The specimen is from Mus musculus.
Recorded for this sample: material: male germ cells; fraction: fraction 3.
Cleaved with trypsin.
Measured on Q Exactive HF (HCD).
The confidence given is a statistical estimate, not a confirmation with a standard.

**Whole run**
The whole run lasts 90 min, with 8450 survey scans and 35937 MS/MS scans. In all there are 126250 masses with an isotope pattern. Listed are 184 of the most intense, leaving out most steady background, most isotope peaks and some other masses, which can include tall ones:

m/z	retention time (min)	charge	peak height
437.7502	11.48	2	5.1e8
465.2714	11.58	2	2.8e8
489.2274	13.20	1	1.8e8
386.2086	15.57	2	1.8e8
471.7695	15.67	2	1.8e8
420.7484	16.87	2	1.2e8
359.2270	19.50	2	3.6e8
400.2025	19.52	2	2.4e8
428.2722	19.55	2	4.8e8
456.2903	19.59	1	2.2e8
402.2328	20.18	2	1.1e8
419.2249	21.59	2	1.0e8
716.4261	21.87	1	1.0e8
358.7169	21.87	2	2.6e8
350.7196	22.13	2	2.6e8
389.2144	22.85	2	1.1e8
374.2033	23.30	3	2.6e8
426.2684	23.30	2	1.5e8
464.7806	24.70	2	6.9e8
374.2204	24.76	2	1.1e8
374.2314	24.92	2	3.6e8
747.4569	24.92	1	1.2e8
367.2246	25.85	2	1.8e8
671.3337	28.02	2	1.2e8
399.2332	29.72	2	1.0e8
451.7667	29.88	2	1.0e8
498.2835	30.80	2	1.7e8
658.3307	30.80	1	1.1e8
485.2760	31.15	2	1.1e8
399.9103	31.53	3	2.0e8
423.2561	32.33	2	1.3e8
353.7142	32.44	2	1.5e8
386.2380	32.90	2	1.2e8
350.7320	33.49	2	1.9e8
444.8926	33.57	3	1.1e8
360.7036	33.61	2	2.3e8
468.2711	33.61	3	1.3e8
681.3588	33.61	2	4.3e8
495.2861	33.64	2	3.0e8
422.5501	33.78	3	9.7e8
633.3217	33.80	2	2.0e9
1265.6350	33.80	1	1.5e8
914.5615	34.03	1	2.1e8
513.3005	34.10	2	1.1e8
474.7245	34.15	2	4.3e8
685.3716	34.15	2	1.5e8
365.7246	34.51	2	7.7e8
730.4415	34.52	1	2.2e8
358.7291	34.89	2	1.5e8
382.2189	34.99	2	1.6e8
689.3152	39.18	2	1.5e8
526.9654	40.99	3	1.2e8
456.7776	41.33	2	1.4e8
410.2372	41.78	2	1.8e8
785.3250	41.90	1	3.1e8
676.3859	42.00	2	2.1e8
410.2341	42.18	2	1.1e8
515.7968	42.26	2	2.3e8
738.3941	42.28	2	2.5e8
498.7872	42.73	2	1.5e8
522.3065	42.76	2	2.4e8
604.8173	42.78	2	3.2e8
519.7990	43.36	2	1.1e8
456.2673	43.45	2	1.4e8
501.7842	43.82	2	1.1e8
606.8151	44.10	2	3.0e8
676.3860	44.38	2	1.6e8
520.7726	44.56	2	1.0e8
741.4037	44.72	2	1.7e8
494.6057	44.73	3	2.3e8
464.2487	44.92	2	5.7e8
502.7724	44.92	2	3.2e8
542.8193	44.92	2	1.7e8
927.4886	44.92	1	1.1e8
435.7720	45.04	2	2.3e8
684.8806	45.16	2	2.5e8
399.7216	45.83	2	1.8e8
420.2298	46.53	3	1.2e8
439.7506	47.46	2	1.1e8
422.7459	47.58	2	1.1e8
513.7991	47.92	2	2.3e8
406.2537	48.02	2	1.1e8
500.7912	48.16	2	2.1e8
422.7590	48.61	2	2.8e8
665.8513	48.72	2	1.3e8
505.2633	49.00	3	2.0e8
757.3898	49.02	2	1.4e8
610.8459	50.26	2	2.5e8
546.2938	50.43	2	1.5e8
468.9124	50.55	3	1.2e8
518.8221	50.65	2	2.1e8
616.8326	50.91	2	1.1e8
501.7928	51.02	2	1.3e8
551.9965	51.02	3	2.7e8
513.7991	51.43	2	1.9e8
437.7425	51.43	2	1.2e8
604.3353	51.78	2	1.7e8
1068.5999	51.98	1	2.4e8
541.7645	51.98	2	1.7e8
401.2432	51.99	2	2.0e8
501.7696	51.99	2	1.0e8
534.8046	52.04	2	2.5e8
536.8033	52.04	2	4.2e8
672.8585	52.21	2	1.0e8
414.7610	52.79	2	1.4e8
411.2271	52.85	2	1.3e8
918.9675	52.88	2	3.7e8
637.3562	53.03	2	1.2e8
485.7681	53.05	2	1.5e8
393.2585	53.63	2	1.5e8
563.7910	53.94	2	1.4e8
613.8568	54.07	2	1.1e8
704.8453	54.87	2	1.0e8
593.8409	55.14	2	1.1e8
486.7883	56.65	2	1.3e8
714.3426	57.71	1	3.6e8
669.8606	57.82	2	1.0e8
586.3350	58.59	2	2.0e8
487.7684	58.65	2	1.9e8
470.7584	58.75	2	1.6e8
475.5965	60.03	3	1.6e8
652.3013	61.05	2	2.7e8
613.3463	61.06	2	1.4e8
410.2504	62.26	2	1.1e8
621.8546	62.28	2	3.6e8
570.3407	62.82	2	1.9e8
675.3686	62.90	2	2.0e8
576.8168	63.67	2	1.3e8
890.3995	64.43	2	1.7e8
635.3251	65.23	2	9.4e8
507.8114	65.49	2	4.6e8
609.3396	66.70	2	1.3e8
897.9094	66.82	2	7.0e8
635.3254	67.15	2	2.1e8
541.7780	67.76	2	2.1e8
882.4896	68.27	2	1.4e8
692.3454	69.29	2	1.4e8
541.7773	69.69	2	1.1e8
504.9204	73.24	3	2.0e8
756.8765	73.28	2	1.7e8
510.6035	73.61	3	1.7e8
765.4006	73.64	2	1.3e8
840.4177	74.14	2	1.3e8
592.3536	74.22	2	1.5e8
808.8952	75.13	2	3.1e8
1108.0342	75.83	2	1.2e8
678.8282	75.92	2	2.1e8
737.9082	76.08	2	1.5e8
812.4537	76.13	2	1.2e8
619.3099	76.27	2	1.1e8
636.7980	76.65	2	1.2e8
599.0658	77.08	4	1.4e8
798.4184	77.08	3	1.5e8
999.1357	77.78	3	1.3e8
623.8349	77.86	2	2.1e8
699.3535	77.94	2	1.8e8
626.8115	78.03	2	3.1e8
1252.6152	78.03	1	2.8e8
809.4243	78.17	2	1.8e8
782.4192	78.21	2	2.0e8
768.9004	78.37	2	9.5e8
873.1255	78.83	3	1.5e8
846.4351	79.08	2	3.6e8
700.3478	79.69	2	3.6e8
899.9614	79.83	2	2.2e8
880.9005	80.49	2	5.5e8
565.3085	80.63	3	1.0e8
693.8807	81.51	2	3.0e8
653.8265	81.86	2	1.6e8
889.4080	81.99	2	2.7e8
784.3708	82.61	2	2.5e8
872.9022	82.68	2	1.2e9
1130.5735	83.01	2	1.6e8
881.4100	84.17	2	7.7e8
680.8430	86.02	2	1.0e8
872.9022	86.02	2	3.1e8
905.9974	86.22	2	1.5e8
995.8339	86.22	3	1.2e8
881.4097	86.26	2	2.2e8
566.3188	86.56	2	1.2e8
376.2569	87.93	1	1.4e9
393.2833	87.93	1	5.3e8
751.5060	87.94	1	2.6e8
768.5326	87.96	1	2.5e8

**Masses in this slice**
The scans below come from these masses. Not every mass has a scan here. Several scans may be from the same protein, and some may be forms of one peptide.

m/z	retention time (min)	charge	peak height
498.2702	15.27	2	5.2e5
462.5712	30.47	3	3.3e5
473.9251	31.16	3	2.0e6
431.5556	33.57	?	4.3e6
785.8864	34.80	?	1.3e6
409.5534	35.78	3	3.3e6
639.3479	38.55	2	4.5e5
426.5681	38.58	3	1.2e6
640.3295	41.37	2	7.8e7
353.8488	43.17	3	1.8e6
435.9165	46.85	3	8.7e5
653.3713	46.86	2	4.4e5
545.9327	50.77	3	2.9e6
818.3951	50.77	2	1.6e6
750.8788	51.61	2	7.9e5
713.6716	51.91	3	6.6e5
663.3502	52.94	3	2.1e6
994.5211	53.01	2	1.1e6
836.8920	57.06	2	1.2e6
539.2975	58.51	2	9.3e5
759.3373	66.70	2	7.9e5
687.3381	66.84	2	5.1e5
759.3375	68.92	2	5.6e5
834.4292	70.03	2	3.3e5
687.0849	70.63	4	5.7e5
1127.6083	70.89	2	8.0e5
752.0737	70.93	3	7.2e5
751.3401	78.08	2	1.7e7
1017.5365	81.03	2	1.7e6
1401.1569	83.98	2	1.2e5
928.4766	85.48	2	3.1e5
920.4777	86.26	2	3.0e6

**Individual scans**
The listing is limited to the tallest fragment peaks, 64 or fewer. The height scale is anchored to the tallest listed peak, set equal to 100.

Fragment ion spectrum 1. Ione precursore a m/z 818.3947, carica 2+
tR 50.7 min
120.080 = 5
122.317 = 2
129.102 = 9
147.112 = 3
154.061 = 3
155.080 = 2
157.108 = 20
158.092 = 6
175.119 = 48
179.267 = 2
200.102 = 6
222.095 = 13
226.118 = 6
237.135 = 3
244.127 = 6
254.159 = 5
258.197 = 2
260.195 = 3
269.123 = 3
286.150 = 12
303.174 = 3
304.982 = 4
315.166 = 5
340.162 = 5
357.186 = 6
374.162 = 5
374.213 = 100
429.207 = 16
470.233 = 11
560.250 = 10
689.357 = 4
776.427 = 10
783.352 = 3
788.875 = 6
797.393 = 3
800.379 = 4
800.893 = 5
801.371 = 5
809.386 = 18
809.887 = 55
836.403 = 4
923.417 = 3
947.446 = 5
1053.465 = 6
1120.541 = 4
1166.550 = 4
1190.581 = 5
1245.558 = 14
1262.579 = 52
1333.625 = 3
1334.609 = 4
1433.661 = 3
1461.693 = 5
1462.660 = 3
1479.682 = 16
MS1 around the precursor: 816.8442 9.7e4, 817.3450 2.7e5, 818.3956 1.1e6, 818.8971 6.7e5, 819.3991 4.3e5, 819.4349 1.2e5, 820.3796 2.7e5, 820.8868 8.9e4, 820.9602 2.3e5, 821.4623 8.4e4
Proposed peptides: {"RPSELGC(+57.02)FSLDAQR": 0.99}
Fragment annotation: 175.12 -> y1; 303.17 -> y2; 374.21 -> y3; 689.36 -> y6; 1053.47 -> y9; 1166.55 -> y10; 1479.68 -> y13; 254.16 -> b2; 470.23 -> b4; 800.38 -> b7; 947.45 -> b8; 1262.58 -> b11; 1333.63 -> b12; 1461.69 -> b13; 157.11 -> y1-18; 158.09 -> y1-17; 286.15 -> y2-17; 357.19 -> y3-17; 1462.66 -> y13-17; 237.14 -> b2-17; 783.35 -> b7-17; 1245.56 -> b11-17; 809.39 -> prec-18^2+; 809.89 -> prec-17^2+; 200.10 -> internal-AQ; 120.08 -> immonium F

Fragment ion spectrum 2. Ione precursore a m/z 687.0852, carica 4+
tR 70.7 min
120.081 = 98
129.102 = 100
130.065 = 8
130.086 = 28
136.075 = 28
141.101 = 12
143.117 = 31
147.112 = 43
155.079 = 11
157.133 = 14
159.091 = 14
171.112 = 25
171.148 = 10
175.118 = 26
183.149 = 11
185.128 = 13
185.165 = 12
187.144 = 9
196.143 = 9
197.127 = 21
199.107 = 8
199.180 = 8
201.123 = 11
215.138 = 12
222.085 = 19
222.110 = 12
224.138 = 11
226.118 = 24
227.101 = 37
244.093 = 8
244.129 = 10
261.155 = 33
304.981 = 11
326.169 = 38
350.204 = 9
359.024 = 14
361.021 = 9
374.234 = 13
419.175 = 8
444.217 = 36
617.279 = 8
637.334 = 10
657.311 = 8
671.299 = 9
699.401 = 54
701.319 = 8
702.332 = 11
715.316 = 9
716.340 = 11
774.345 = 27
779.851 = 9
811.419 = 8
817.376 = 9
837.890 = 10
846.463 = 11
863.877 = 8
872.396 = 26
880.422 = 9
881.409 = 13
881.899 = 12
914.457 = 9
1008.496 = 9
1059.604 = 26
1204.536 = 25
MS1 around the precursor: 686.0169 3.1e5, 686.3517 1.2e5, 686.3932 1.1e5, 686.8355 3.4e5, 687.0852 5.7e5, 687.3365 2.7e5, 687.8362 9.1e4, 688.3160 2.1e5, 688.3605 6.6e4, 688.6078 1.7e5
Proposed peptides: {"RATDQSDSETLHSFVSHFPEVINK selected as M+1": 0.90}
Fragment annotation: 147.11 -> y1; 261.16 -> y2; 374.23 -> y3; 699.40 -> y6; 350.20 -> y6^2+; 846.46 -> y7; 444.22 -> b4; 774.35 -> b7; 1204.54 -> b11; 671.30 -> b12^2+; 837.89 -> b15^2+; 881.41 -> b16^2+; 129.10 -> y1-18; 130.09 -> y1-17; 244.13 -> y2-17; 779.85 -> b14-17^2+; 872.40 -> b16-18^2+; 326.17 -> internal-PEV; 120.08 -> immonium F

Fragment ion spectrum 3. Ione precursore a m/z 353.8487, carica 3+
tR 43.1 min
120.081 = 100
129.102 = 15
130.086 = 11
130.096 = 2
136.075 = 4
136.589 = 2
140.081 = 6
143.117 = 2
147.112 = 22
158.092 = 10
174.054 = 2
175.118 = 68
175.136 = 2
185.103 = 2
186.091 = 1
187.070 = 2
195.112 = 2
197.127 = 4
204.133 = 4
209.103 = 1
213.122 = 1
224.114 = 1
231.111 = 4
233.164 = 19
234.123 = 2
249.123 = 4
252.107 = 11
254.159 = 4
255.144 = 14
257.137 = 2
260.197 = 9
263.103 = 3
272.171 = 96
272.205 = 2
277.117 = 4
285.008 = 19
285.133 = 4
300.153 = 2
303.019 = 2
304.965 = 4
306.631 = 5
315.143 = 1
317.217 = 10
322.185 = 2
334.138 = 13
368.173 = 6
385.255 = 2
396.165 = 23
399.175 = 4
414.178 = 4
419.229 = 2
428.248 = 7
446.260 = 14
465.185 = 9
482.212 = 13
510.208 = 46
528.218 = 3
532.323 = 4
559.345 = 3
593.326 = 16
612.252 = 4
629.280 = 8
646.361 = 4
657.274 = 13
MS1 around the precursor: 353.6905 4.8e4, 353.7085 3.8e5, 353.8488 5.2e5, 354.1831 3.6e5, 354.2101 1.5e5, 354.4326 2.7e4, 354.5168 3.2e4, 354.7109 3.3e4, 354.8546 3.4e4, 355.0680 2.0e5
Proposed peptides: {"EFHNFIPR": 0.99}
Fragment annotation: 175.12 -> y1; 272.17 -> y2; 136.59 -> y2^2+; 385.26 -> y3; 532.32 -> y4; 646.36 -> y5; 277.12 -> b2; 414.18 -> b3; 528.22 -> b4; 158.09 -> y1-17; 254.16 -> y2-18; 255.14 -> y2-17; 396.17 -> b3-18; 510.21 -> b4-18; 657.27 -> b5-18; 249.12 -> a2; 224.11 -> internal-HN-28; 252.11 -> internal-HN; 257.14 -> internal-FH-28; 285.13 -> internal-FH; 399.18 -> internal-FHN; 120.08 -> immonium F

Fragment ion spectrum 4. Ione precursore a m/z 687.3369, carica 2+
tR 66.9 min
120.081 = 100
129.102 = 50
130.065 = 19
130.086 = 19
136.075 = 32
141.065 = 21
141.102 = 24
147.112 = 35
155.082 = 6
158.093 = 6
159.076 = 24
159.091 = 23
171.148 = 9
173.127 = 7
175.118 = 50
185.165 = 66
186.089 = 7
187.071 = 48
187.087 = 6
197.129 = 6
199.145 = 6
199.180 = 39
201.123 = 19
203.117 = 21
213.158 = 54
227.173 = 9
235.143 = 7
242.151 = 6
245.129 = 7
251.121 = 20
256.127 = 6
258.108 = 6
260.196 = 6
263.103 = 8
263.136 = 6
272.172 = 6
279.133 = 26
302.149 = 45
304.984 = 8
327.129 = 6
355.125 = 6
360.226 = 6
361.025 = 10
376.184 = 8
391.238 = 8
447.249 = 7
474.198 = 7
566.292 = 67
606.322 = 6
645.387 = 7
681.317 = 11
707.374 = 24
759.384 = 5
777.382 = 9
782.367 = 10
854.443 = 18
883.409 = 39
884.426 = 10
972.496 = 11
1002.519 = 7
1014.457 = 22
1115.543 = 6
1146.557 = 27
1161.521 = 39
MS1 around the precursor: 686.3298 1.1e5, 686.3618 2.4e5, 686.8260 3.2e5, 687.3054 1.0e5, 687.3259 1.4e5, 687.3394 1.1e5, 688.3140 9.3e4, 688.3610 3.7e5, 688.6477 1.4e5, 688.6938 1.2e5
Proposed peptides: {"IVFMTTN(+0.98)YIDR": 0.99}
Fragment annotation: 175.12 -> y1; 566.29 -> y4; 681.32 -> y5; 782.37 -> y6; 883.41 -> y7; 1014.46 -> y8; 1161.52 -> y9; 213.16 -> b2; 360.23 -> b3; 158.09 -> y1-17; 185.17 -> a2; 120.08 -> immonium F; 136.08 -> immonium Y

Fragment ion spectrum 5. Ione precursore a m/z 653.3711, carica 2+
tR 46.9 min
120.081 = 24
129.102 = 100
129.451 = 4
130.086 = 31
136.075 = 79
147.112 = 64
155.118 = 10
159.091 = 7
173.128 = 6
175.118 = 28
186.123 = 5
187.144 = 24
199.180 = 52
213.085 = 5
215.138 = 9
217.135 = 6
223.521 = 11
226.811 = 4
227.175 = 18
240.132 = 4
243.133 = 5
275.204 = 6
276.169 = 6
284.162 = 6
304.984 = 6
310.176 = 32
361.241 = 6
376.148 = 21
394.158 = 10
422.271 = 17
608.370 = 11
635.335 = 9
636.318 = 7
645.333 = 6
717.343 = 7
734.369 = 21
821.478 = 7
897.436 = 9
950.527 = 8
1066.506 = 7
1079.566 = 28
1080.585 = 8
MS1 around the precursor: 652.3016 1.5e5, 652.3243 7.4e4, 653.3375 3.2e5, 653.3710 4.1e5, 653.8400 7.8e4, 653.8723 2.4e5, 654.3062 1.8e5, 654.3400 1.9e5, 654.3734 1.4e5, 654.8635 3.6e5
Proposed peptides: {"LLEENVSVFKK": 0.99}
Fragment annotation: 147.11 -> y1; 275.20 -> y2; 422.27 -> y3; 608.37 -> y5; 821.48 -> y7; 950.53 -> y8; 1079.57 -> y9; 227.18 -> b2; 129.10 -> y1-18; 130.09 -> y1-17; 199.18 -> a2; 120.08 -> immonium F

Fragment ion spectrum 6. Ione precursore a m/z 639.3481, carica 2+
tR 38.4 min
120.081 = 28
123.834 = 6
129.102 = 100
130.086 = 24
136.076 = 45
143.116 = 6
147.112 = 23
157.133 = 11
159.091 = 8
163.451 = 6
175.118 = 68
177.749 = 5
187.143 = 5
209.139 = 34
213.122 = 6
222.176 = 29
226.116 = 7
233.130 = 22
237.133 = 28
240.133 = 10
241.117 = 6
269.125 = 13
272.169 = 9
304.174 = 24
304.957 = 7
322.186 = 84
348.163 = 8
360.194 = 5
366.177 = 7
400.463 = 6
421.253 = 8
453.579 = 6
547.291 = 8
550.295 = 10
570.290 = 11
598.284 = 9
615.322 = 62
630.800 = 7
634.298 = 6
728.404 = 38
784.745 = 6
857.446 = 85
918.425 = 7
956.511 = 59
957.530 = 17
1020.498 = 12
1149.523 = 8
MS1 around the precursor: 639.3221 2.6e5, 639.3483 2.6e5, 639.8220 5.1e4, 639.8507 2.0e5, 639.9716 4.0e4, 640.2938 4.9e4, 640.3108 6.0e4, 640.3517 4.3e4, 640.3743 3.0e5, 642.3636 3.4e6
Proposed peptides: {"ALHVELPSQQR": 0.99}
Fragment annotation: 175.12 -> y1; 615.32 -> y5; 728.40 -> y6; 857.45 -> y7; 956.51 -> y8; 547.29 -> y9^2+; 322.19 -> b3; 421.25 -> b4; 550.30 -> b5; 598.28 -> y5-17; 304.17 -> b3-18; 157.13 -> a2; 209.14 -> internal-HV-28; 237.13 -> internal-HV; 348.16 -> internal-HVE-18; 366.18 -> internal-HVE

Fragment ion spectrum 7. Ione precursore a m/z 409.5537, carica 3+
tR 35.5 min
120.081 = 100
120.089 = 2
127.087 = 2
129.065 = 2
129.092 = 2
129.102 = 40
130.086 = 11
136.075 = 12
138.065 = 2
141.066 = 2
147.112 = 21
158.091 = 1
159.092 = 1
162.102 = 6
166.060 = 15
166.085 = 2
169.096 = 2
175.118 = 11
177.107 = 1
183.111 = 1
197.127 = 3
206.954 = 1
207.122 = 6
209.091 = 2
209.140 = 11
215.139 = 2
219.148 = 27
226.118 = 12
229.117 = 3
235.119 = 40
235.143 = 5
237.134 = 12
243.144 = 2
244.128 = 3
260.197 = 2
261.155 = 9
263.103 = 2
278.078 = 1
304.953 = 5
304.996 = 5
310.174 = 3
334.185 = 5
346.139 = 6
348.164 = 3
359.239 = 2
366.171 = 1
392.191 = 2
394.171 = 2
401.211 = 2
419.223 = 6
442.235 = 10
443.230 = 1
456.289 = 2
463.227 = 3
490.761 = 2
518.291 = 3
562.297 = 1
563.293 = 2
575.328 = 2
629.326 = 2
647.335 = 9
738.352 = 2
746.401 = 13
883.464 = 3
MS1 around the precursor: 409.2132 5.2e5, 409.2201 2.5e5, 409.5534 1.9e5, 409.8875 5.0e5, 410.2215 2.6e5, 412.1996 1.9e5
Proposed peptides: {"VFPHVEVGTNK": 0.99}
Fragment annotation: 147.11 -> y1; 261.16 -> y2; 419.22 -> y4; 518.29 -> y5; 647.34 -> y6; 746.40 -> y7; 883.46 -> y8; 442.24 -> y8^2+; 490.76 -> y9^2+; 129.10 -> y1-18; 130.09 -> y1-17; 243.14 -> y2-18; 244.13 -> y2-17; 401.21 -> y4-18; 629.33 -> y6-18; 219.15 -> a2; 207.12 -> internal-PH-28; 209.14 -> internal-HV-28; 229.12 -> internal-VE; 235.12 -> internal-PH; 237.13 -> internal-HV; 334.19 -> internal-PHV; 463.23 -> internal-PHVE; 562.30 -> internal-PHVEV; 120.08 -> immonium F

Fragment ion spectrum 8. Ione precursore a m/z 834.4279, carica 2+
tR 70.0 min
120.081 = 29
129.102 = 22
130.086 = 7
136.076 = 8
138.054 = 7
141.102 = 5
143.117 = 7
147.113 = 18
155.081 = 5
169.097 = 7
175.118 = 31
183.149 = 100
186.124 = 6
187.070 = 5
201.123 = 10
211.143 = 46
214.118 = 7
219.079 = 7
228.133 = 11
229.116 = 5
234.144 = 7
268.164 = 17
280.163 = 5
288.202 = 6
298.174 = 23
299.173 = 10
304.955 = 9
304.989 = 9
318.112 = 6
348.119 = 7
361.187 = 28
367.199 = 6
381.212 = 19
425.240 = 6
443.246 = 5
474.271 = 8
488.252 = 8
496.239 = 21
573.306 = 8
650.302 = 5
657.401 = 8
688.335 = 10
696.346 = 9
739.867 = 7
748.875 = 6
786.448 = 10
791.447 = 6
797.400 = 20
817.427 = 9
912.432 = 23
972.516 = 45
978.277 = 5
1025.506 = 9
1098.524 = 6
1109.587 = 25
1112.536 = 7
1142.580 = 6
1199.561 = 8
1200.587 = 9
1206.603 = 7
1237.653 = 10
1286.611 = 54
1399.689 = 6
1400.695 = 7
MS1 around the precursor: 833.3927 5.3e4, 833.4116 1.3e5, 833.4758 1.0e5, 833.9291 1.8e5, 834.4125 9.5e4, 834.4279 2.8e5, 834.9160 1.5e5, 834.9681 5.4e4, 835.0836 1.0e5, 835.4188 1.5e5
Proposed peptides: {"VAPLSSSLDTSLDFSK selected as M+1": 0.99}
Fragment annotation: 147.11 -> y1; 234.14 -> y2; 381.21 -> y3; 496.24 -> y4; 696.35 -> y6; 797.40 -> y7; 912.43 -> y8; 1025.51 -> y9; 1112.54 -> y10; 1199.56 -> y11; 1286.61 -> y12; 1399.69 -> y13; 748.88 -> y14^2+; 268.16 -> b3; 129.10 -> y1-18; 130.09 -> y1-17; 739.87 -> y14-18^2+; 143.12 -> a2; 280.16 -> internal-PLS-18; 298.17 -> internal-PLS; 120.08 -> immonium F; 1400.70 -> y13 isotope

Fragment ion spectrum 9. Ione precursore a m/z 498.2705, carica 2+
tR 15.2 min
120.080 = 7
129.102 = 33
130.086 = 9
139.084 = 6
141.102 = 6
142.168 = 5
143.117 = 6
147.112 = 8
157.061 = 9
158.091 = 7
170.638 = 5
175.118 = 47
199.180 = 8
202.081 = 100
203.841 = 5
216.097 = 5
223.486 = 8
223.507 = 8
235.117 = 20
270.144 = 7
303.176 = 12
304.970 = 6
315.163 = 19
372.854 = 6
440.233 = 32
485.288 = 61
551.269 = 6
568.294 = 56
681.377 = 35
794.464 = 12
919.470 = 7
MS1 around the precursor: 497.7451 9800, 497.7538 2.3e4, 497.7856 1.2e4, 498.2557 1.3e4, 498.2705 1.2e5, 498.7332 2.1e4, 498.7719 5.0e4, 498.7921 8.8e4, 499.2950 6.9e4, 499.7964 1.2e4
Proposed peptides: {"SNLIQHQR": 0.90, "SNLLQHQR": 0.05}
The I/L forms fit the peaks equally well.
Fragment annotation (first sequence): 175.12 -> y1; 303.18 -> y2; 440.23 -> y3; 568.29 -> y4; 681.38 -> y5; 794.46 -> y6; 202.08 -> b2; 315.16 -> b3; 158.09 -> y1-17; 551.27 -> y4-17

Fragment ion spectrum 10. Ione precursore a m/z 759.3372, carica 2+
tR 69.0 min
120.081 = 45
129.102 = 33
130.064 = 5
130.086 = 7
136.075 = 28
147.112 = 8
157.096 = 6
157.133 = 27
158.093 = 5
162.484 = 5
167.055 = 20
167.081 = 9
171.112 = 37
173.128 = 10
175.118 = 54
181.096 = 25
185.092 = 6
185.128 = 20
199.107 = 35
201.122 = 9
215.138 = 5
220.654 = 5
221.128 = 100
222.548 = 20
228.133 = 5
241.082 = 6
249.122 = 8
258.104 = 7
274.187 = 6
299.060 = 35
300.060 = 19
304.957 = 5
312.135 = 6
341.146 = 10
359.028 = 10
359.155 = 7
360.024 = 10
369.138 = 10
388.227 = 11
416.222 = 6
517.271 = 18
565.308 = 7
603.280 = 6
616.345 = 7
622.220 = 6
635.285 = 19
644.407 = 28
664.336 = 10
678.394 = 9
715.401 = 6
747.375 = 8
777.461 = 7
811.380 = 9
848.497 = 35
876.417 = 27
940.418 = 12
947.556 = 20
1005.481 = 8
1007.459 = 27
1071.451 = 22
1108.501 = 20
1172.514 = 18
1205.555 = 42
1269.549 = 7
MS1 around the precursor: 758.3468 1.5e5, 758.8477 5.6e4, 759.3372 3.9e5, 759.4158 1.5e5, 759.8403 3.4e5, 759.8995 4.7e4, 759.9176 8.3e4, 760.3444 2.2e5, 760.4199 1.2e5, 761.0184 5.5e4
Proposed peptides: {"TFPTMEM(+15.99)FENVR": 0.99}
Fragment annotation: 175.12 -> y1; 274.19 -> y2; 388.23 -> y3; 517.27 -> y4; 664.34 -> y5; 811.38 -> y6; 940.42 -> y7; 1071.45 -> y8; 1172.51 -> y9; 1269.55 -> y10; 635.29 -> y10^2+; 249.12 -> b2; 158.09 -> y1-17; 747.38 -> y6-64; 876.42 -> y7-64; 1007.46 -> y8-64; 1108.50 -> y9-64; 1205.56 -> y10-64; 603.28 -> y10-64^2+; 221.13 -> a2; 120.08 -> immonium F

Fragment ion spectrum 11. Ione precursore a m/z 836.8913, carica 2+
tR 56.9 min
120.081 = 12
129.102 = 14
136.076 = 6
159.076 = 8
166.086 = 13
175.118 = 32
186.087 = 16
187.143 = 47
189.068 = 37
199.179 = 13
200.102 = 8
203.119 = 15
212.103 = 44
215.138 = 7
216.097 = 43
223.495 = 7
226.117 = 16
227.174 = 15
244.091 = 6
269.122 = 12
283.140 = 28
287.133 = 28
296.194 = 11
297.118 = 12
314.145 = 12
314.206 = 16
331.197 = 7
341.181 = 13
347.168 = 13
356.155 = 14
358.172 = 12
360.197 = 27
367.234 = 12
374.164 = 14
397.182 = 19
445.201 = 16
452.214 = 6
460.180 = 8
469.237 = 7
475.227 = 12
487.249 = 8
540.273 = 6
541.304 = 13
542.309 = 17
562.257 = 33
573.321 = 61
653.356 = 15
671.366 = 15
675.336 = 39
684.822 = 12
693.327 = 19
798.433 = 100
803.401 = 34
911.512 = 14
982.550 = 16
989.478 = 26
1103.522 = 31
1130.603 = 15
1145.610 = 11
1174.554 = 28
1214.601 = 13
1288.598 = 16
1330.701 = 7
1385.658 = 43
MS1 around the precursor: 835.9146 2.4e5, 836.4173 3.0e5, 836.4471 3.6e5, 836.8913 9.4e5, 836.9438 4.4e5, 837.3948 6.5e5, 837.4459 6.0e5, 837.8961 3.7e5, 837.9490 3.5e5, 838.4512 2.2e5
Proposed peptides: {"MGVPNANWQLSDANR": 0.99}
Fragment annotation: 175.12 -> y1; 360.20 -> y3; 475.23 -> y4; 562.26 -> y5; 675.34 -> y6; 803.40 -> y7; 989.48 -> y8; 1103.52 -> y9; 1174.55 -> y10; 1288.60 -> y11; 1385.66 -> y12; 693.33 -> y12^2+; 189.07 -> b2; 684.82 -> y12-17^2+; 283.14 -> internal-PNA; 397.18 -> internal-PNAN

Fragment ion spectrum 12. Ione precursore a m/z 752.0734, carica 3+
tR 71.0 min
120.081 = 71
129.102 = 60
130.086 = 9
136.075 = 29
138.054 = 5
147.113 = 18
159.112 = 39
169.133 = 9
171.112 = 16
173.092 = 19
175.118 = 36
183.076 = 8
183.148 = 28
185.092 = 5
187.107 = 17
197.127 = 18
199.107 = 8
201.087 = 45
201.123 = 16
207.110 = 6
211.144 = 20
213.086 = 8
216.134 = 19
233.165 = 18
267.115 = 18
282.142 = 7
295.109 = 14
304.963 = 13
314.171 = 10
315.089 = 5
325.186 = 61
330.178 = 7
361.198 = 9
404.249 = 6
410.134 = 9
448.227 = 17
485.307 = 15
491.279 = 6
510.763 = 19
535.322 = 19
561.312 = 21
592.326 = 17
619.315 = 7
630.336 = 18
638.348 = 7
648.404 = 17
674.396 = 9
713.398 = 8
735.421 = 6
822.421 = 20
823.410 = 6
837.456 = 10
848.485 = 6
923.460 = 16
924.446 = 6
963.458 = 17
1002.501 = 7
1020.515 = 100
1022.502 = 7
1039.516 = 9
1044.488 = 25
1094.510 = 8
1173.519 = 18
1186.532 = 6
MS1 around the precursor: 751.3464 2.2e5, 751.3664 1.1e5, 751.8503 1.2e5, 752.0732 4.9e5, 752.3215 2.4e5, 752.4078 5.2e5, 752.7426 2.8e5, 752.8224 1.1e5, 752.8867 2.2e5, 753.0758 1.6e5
Proposed peptides: {"EAIPVQPILSSVPTTETSTGVK": 0.99}
Fragment annotation: 147.11 -> y1; 404.25 -> y4; 491.28 -> y5; 592.33 -> y6; 822.42 -> y8; 923.46 -> y9; 1020.52 -> y10; 510.76 -> y10^2+; 201.09 -> b2; 314.17 -> b3; 638.35 -> b6; 848.49 -> b8; 129.10 -> y1-18; 130.09 -> y1-17; 1002.50 -> y10-18; 183.08 -> b2-18; 173.09 -> a2; 325.19 -> internal-PVQ; 535.32 -> internal-PVQPI; 648.40 -> internal-PVQPIL

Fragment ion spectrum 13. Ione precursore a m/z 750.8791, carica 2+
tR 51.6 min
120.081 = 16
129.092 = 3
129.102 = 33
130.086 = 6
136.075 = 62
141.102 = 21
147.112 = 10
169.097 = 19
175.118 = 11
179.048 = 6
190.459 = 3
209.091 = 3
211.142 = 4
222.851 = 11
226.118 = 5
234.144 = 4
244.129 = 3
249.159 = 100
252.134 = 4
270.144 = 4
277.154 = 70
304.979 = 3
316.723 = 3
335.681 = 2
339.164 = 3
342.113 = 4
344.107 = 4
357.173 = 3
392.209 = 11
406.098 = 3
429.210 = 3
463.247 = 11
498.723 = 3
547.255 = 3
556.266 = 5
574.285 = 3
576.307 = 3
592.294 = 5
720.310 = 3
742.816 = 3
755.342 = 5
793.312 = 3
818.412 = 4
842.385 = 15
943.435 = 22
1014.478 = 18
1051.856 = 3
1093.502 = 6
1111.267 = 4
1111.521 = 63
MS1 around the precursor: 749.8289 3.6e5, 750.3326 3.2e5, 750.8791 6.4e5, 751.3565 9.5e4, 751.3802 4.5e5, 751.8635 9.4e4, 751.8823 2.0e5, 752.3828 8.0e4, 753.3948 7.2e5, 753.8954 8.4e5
Proposed peptides: {"LYLPATSYEASGTK": 0.99}
Fragment annotation: 147.11 -> y1; 392.21 -> y4; 463.25 -> y5; 592.29 -> y6; 842.39 -> y8; 943.44 -> y9; 1014.48 -> y10; 1111.52 -> y11; 556.27 -> y11^2+; 277.15 -> b2; 129.10 -> y1-18; 130.09 -> y1-17; 574.29 -> y6-18; 1093.50 -> y11-18; 547.26 -> y11-18^2+; 249.16 -> a2; 141.10 -> internal-PA-28; 169.10 -> internal-PA; 211.14 -> internal-LP; 252.13 -> internal-PAT-18; 270.14 -> internal-PAT; 357.17 -> internal-PATS; 136.08 -> immonium Y

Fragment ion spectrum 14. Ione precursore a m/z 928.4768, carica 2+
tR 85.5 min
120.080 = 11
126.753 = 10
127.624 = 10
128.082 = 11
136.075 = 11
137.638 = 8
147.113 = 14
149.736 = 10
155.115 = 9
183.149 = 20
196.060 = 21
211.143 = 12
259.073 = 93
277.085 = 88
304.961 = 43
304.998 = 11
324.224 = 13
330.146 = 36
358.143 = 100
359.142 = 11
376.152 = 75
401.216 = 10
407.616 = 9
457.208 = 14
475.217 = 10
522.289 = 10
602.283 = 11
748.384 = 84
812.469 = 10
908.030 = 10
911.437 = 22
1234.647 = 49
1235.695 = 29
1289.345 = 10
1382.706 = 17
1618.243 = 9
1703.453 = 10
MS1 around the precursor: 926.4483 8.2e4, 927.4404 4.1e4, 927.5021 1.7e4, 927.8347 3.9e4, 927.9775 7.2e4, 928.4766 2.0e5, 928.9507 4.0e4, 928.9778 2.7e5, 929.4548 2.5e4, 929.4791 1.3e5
Proposed peptides: {"EM(+15.99)VVFPLLYPEVFEK": 0.99}
Fragment annotation: 147.11 -> y1; 522.29 -> y4; 748.38 -> y6; 911.44 -> y7; 277.09 -> b2; 376.15 -> b3; 475.22 -> b4; 259.07 -> b2-18; 358.14 -> b3-18; 457.21 -> b4-18; 183.15 -> internal-PL-28; 211.14 -> internal-PL; 324.22 -> internal-PLL; 602.28 -> internal-PEVFE; 120.08 -> immonium F; 136.08 -> immonium Y

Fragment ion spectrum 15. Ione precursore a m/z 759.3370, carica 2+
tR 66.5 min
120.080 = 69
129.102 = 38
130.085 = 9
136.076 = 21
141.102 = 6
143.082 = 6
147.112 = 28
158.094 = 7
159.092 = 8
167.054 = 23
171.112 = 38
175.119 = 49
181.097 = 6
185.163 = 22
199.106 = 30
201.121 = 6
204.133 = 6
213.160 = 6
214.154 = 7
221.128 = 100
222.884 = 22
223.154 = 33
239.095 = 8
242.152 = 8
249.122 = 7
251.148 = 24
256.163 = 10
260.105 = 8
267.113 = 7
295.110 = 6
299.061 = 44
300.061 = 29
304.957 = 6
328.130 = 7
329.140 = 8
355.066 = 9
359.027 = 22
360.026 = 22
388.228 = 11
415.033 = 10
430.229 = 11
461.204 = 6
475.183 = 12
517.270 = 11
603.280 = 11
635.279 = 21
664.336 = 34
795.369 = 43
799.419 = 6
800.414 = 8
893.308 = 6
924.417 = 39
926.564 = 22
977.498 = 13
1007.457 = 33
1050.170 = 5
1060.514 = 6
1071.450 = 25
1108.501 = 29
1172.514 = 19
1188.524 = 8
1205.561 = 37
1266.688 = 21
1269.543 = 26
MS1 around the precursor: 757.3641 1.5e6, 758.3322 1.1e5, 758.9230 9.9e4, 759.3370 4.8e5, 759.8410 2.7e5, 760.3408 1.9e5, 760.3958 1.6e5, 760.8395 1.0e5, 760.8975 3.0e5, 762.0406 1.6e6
The same precursor as scan 10, but 3 min earlier. A modification may sit on another residue here, which would move the fragments between the two sites. The peaks in common include that scan's b2, y1, y3, y4, y5, y8, y10 and y10^2+.
Proposed peptides: {"TFPTM(+15.99)EMFENVR": 0.99}
Fragment annotation: 175.12 -> y1; 388.23 -> y3; 517.27 -> y4; 664.34 -> y5; 795.37 -> y6; 924.42 -> y7; 1071.45 -> y8; 1269.54 -> y10; 635.28 -> y10^2+; 249.12 -> b2; 158.09 -> y1-17; 1007.46 -> y8-64; 1108.50 -> y9-64; 1205.56 -> y10-64; 603.28 -> y10-64^2+; 221.13 -> a2; 475.18 -> internal-PTM(+15.99)E; 120.08 -> immonium F

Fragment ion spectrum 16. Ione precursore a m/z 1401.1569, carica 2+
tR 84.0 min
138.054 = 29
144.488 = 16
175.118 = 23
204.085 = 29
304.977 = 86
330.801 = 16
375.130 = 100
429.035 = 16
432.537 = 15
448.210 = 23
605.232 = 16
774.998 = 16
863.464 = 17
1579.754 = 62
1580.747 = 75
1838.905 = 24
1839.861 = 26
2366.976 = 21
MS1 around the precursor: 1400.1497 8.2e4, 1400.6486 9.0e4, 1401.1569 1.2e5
Proposed peptides: {"DMQMVDLQTGTPWESVTFTALGTDR selected as M+2": 0.90}
Fragment annotation: 175.12 -> y1; 448.21 -> y4; 1579.75 -> y14; 1838.91 -> y17; 375.13 -> b3; 605.23 -> b5; 1580.75 -> y14 isotope

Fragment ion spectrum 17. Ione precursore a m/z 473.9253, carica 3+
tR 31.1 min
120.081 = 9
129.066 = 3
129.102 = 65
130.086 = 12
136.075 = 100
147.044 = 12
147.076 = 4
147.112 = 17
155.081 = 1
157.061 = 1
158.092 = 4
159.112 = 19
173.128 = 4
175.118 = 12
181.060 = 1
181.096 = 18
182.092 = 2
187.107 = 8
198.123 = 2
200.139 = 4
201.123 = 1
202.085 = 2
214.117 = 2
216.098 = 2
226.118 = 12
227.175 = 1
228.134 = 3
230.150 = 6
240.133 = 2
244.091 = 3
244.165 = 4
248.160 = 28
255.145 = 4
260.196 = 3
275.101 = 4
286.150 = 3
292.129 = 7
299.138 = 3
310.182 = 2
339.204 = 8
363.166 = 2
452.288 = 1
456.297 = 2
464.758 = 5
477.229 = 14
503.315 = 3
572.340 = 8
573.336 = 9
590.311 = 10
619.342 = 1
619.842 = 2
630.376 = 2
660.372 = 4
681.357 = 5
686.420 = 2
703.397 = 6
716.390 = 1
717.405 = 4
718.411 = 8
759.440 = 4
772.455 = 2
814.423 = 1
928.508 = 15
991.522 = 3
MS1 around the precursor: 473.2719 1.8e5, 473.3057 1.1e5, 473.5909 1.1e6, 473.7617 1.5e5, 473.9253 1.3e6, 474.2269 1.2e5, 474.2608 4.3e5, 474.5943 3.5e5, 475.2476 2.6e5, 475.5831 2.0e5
Proposed peptides: {"YQAKPQLLGGDTK selected as M+1": 0.99}
Fragment annotation: 147.11 -> y1; 248.16 -> y2; 477.23 -> y5; 590.31 -> y6; 703.40 -> y7; 928.51 -> y9; 464.76 -> y9^2+; 292.13 -> b2; 363.17 -> b3; 129.10 -> y1-18; 130.09 -> y1-17; 230.15 -> y2-18; 814.42 -> y8-17; 619.34 -> y12-18^2+; 619.84 -> y12-17^2+; 275.10 -> b2-17; 286.15 -> b5-17^2+; 198.12 -> internal-PQ-28; 200.14 -> internal-AK; 226.12 -> internal-PQ; 227.18 -> internal-LL; 228.13 -> internal-LGG; 339.20 -> internal-PQL; 452.29 -> internal-PQLL; 136.08 -> immonium Y

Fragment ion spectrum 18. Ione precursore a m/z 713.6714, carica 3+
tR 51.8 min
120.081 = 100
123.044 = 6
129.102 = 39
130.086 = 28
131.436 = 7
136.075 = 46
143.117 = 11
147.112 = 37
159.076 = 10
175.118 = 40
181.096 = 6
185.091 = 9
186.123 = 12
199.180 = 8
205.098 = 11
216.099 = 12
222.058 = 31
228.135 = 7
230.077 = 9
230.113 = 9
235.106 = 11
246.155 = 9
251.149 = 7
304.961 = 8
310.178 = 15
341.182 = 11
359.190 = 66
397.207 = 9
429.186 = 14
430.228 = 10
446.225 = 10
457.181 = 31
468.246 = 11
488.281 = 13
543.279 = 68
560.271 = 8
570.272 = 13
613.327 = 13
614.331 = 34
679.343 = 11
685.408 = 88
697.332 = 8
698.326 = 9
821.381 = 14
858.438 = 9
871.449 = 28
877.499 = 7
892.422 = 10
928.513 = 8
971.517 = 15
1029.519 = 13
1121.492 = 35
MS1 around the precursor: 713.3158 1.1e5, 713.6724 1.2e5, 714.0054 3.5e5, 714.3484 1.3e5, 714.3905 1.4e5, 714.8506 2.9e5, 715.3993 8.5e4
Proposed peptides: {"RQSSTFGGADGGFSAGIPSPDK": 0.90}
Fragment annotation: 147.11 -> y1; 359.19 -> y3; 446.23 -> y4; 543.28 -> y5; 871.45 -> y9; 560.27 -> b5; 821.38 -> b8; 892.42 -> b9; 1121.49 -> b12; 129.10 -> y1-18; 130.09 -> y1-17; 341.18 -> y3-18; 216.10 -> internal-SAG; 230.08 -> internal-DGG; 120.08 -> immonium F
Probably co-isolated: DFGHIQYVASYK (2+), giving 397.21 -> y3; 457.18 -> b4; 468.25 -> y4; 698.33 -> b6; 971.52 -> y8

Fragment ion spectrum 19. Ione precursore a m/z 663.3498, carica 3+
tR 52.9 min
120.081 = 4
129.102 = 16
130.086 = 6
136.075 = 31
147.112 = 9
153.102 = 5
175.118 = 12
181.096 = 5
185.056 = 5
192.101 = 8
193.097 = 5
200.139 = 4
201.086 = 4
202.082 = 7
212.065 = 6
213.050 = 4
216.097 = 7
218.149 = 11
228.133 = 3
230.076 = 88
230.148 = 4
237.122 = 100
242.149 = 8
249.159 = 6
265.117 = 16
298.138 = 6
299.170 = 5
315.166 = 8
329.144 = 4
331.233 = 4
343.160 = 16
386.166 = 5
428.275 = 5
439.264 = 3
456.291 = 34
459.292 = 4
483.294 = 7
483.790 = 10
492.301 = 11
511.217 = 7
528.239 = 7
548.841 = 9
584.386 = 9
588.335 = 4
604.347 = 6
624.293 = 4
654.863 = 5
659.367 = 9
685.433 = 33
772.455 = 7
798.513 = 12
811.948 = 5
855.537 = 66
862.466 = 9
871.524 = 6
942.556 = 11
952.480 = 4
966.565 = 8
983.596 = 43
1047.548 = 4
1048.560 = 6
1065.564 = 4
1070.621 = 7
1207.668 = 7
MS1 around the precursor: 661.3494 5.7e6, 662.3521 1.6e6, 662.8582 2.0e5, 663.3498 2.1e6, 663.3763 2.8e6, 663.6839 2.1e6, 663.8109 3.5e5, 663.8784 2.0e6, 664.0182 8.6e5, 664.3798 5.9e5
Proposed peptides: {"TYTSQSIHQAVIAEQLAK": 0.99}
Fragment annotation: 147.11 -> y1; 218.15 -> y2; 331.23 -> y3; 459.29 -> y4; 230.15 -> y4^2+; 588.34 -> y5; 659.37 -> y6; 772.46 -> y7; 871.52 -> y8; 942.56 -> y9; 1070.62 -> y10; 1207.67 -> y11; 604.35 -> y11^2+; 811.95 -> y15^2+; 862.47 -> y16^2+; 265.12 -> b2; 129.10 -> y1-18; 130.09 -> y1-17; 200.14 -> y2-18; 237.12 -> a2; 299.17 -> internal-QAV; 329.14 -> internal-AEQ; 136.08 -> immonium Y

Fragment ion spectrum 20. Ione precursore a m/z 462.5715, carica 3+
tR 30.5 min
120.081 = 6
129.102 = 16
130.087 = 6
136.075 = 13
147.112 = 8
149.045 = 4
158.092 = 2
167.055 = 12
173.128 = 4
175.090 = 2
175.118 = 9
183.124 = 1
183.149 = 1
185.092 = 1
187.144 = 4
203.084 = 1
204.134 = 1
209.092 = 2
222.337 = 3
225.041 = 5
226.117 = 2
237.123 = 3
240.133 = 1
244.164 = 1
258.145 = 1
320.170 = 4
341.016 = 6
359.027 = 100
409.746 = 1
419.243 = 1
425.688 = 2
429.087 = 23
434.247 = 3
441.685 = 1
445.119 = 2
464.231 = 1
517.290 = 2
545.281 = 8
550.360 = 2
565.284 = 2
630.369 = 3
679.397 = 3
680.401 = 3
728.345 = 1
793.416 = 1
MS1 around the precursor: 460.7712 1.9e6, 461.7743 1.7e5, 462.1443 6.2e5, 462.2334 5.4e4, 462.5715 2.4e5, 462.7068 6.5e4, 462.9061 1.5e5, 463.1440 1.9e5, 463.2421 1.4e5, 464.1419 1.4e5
Proposed peptides: {"RYPQIYTTSEK": 0.99}
Fragment annotation: 147.11 -> y1; 464.23 -> y4; 565.28 -> y5; 728.35 -> y6; 320.17 -> b2; 545.28 -> b4; 129.10 -> y1-18; 130.09 -> y1-17; 258.15 -> y2-18; 517.29 -> a4; 136.08 -> immonium Y

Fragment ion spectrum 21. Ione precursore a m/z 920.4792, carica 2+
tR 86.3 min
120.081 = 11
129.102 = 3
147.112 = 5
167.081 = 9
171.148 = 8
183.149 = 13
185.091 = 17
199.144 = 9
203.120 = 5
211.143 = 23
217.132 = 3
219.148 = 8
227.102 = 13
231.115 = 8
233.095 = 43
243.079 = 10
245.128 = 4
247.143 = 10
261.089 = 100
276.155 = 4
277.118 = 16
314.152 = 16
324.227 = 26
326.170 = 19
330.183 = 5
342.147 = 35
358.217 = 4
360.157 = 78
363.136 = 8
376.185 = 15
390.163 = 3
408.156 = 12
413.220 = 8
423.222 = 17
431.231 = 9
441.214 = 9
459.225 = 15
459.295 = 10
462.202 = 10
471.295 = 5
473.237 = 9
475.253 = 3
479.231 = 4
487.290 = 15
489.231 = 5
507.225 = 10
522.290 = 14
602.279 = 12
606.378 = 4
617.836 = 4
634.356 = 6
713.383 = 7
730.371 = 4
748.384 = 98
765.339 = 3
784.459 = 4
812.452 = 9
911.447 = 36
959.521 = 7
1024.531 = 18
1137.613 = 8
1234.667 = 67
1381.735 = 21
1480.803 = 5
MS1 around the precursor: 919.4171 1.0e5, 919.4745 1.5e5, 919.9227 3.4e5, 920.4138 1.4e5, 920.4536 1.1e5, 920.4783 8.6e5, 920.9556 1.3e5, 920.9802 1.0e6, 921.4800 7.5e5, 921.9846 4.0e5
Relative to scan 14, this peptide measures about 16.00 Da lighter. Recurring here: that scan's y1, y4, y6 and y7. Moved by the same mass: scan 14's b2 to 261.09, b3 to 360.16, b4 to 459.23.
Proposed peptides: {"EMVVFPLLYPEVFEK": 0.99}
Fragment annotation: 147.11 -> y1; 276.16 -> y2; 423.22 -> y3; 522.29 -> y4; 748.38 -> y6; 911.45 -> y7; 1024.53 -> y8; 1137.61 -> y9; 1234.67 -> y10; 617.84 -> y10^2+; 1381.74 -> y11; 1480.80 -> y12; 261.09 -> b2; 360.16 -> b3; 459.23 -> b4; 129.10 -> y1-18; 730.37 -> y6-18; 243.08 -> b2-18; 342.15 -> b3-18; 441.21 -> b4-18; 233.10 -> a2; 431.23 -> a4; 171.15 -> internal-VV-28; 183.15 -> internal-PL-28; 199.14 -> internal-VV; 203.12 -> internal-MV-28; 211.14 -> internal-PL; 217.13 -> internal-FP-28; 219.15 -> internal-VF-28; 227.10 -> internal-PE; 231.12 -> internal-MV; 245.13 -> internal-FP; 247.14 -> internal-VF; 277.12 -> internal-FE; 324.23 -> internal-PLL; 326.17 -> internal-PEV; 330.18 -> internal-MVV; 376.19 -> internal-EVF; 390.16 -> internal-YPE; 471.30 -> internal-FPLL; 473.24 -> internal-PEVF; 487.29 -> internal-PLLY; 489.23 -> internal-YPEV; 602.28 -> internal-PEVFE; 713.38 -> internal-PLLYPE; 120.08 -> immonium F

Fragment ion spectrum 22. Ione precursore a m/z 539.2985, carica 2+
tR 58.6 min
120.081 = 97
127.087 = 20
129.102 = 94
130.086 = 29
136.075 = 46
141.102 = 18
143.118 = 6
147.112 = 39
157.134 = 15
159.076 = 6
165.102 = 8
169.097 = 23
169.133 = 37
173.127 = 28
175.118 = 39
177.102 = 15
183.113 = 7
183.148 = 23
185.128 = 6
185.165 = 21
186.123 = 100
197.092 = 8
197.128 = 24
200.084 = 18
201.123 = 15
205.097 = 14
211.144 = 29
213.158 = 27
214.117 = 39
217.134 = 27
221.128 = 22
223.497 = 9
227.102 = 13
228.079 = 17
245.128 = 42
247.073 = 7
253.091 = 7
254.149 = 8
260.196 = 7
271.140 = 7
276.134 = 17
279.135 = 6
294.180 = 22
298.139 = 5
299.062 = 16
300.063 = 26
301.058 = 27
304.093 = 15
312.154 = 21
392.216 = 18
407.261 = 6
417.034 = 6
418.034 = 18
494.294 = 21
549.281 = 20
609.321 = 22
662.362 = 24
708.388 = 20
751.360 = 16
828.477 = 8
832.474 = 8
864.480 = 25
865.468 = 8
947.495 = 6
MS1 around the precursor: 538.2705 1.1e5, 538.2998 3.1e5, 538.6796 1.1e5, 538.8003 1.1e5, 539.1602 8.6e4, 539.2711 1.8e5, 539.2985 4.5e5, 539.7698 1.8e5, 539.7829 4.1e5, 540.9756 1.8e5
Proposed peptides: {"NVGVVN(+0.98)SLFK": 0.99}
Fragment annotation: 147.11 -> y1; 294.18 -> y2; 407.26 -> y3; 494.29 -> y4; 609.32 -> y5; 708.39 -> y6; 864.48 -> y8; 214.12 -> b2; 271.14 -> b3; 129.10 -> y1-18; 130.09 -> y1-17; 197.09 -> b2-17; 186.12 -> a2; 120.08 -> immonium F

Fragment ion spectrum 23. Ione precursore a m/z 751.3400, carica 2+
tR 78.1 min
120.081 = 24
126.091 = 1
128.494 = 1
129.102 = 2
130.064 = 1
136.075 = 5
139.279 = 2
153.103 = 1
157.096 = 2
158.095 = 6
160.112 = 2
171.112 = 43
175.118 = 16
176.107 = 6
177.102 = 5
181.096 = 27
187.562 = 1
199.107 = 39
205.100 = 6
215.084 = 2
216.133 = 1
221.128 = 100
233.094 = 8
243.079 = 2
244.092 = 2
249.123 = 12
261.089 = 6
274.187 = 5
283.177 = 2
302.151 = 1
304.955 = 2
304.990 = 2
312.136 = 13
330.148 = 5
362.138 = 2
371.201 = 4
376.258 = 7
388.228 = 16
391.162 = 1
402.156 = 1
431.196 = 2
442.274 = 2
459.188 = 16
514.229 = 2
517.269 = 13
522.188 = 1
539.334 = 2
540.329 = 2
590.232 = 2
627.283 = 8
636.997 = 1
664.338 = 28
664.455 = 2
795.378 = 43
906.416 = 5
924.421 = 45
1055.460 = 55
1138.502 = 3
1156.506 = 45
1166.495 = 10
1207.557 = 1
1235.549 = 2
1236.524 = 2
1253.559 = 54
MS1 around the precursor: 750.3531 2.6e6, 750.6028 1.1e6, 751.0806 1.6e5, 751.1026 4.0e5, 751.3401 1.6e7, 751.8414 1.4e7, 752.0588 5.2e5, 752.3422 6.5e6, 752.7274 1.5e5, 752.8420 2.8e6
Relative to scan 15, the neutral mass is about 15.99 Da lighter. The peaks in common include scan 15's b2, y1, y3, y4, y5, y6 and y7. Shifted by that mass, divided by the ion's charge: that scan's y8 to 1055.46, y10 to 1253.56, y10^2+ to 627.28.
Proposed peptides: {"TFPTMEMFENVR": 0.99}
Fragment annotation: 175.12 -> y1; 274.19 -> y2; 388.23 -> y3; 517.27 -> y4; 664.34 -> y5; 795.38 -> y6; 924.42 -> y7; 1055.46 -> y8; 1156.51 -> y9; 1253.56 -> y10; 627.28 -> y10^2+; 249.12 -> b2; 371.20 -> y3-17; 906.42 -> y7-18; 1138.50 -> y9-18; 1235.55 -> y10-18; 1236.52 -> y10-17; 221.13 -> a2; 171.11 -> internal-PT-28; 181.10 -> internal-PT-18; 199.11 -> internal-PT; 205.10 -> internal-TM-28; 215.08 -> internal-TM-18; 233.09 -> internal-TM; 243.08 -> internal-ME-18; 244.09 -> internal-EN; 261.09 -> internal-ME; 312.14 -> internal-PTM-18; 330.15 -> internal-PTM; 362.14 -> internal-TME; 391.16 -> internal-FEN; 459.19 -> internal-PTME; 590.23 -> internal-PTMEM; 120.08 -> immonium F

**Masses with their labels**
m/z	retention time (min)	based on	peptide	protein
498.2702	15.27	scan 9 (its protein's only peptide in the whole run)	SNLIQHQR	Znf22 (or a close relative) (rests on one peptide)
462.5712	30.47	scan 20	RYPQIYTTSEK	Atad2
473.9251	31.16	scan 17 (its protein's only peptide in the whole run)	YQAKPQLLGGDTK selected as M+1	Iho1 (rests on one peptide)
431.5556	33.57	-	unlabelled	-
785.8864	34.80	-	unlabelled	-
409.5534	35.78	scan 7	VFPHVEVGTNK	Atad2
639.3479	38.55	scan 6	ALHVELPSQQR	Uvrag
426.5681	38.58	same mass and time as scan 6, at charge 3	ALHVELPSQQR	Uvrag
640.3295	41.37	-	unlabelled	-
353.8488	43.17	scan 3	EFHNFIPR	Tmem135
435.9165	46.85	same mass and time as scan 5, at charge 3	LLEENVSVFKK	Smc4
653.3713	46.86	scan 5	LLEENVSVFKK	Smc4
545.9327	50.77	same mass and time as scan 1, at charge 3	RPSELGC(+57.02)FSLDAQR	Dxo
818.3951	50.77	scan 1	RPSELGC(+57.02)FSLDAQR	Dxo
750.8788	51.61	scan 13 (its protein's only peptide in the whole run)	LYLPATSYEASGTK	Lrrc41 (rests on one peptide)
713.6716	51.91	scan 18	RQSSTFGGADGGFSAGIPSPDK	Uvrag
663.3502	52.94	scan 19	TYTSQSIHQAVIAEQLAK	Cog5
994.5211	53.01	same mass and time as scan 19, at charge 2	TYTSQSIHQAVIAEQLAK	Cog5
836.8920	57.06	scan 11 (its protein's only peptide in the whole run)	MGVPNANWQLSDANR	Mtmr6 (rests on one peptide)
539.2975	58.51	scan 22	NVGVVN(+0.98)SLFK	Cog5
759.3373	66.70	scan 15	TFPTM(+15.99)EMFENVR	Dxo
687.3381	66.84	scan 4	IVFMTTN(+0.98)YIDR	Bcs1l
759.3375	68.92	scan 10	TFPTMEM(+15.99)FENVR	Dxo
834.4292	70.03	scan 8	VAPLSSSLDTSLDFSK selected as M+1	Uvrag
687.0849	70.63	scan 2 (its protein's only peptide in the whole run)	RATDQSDSETLHSFVSHFPEVINK selected as M+1	Iho1 (rests on one peptide)
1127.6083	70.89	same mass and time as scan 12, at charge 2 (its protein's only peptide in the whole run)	EAIPVQPILSSVPTTETSTGVK	Nsd3 (rests on one peptide)
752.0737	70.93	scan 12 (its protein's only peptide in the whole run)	EAIPVQPILSSVPTTETSTGVK	Nsd3 (rests on one peptide)
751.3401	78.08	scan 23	TFPTMEMFENVR	Dxo
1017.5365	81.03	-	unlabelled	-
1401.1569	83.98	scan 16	DMQMVDLQTGTPWESVTFTALGTDR selected as M+2	Bcs1l
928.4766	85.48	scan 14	EM(+15.99)VVFPLLYPEVFEK	Atad2
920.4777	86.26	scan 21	EMVVFPLLYPEVFEK	Atad2

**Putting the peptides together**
- Scans 1, 10, 15 and 23: 2 peptides of Decapping nuclease (Dxo, G3UX82). These scans cover residues 45-58 and 153-164 of its 245 residues.
- Scans 2 and 17: 2 peptides of Interactor of HORMAD1 protein 1 (Iho1, Q6PDM4). These scans cover residues 85-97 and 124-147 of its 574 residues.
- Scans 4 and 16: 2 peptides of Mitochondrial chaperone BCS1 (Bcs1l, Q9CZP5). These scans cover residues 120-144 and 326-336 of its 418 residues.
- Scans 6, 8 and 18: 3 peptides of UV radiation resistance-associated protein (Uvrag, Q8K245). These scans cover residues 30-40, 479-500 and 543-558 of its 698 residues.
- Scans 7, 14, 20 and 21: 3 peptides of ATPase family AAA domain-containing protein 2 (Atad2, G3X963). These scans cover residues 419-433, 633-643 and 702-712 of its 1364 residues.
- Scans 19 and 22: 2 peptides of Conserved oligomeric Golgi complex subunit 5 (Cog5, Q8C0L8). These scans cover residues 46-63 and 546-555 of its 829 residues.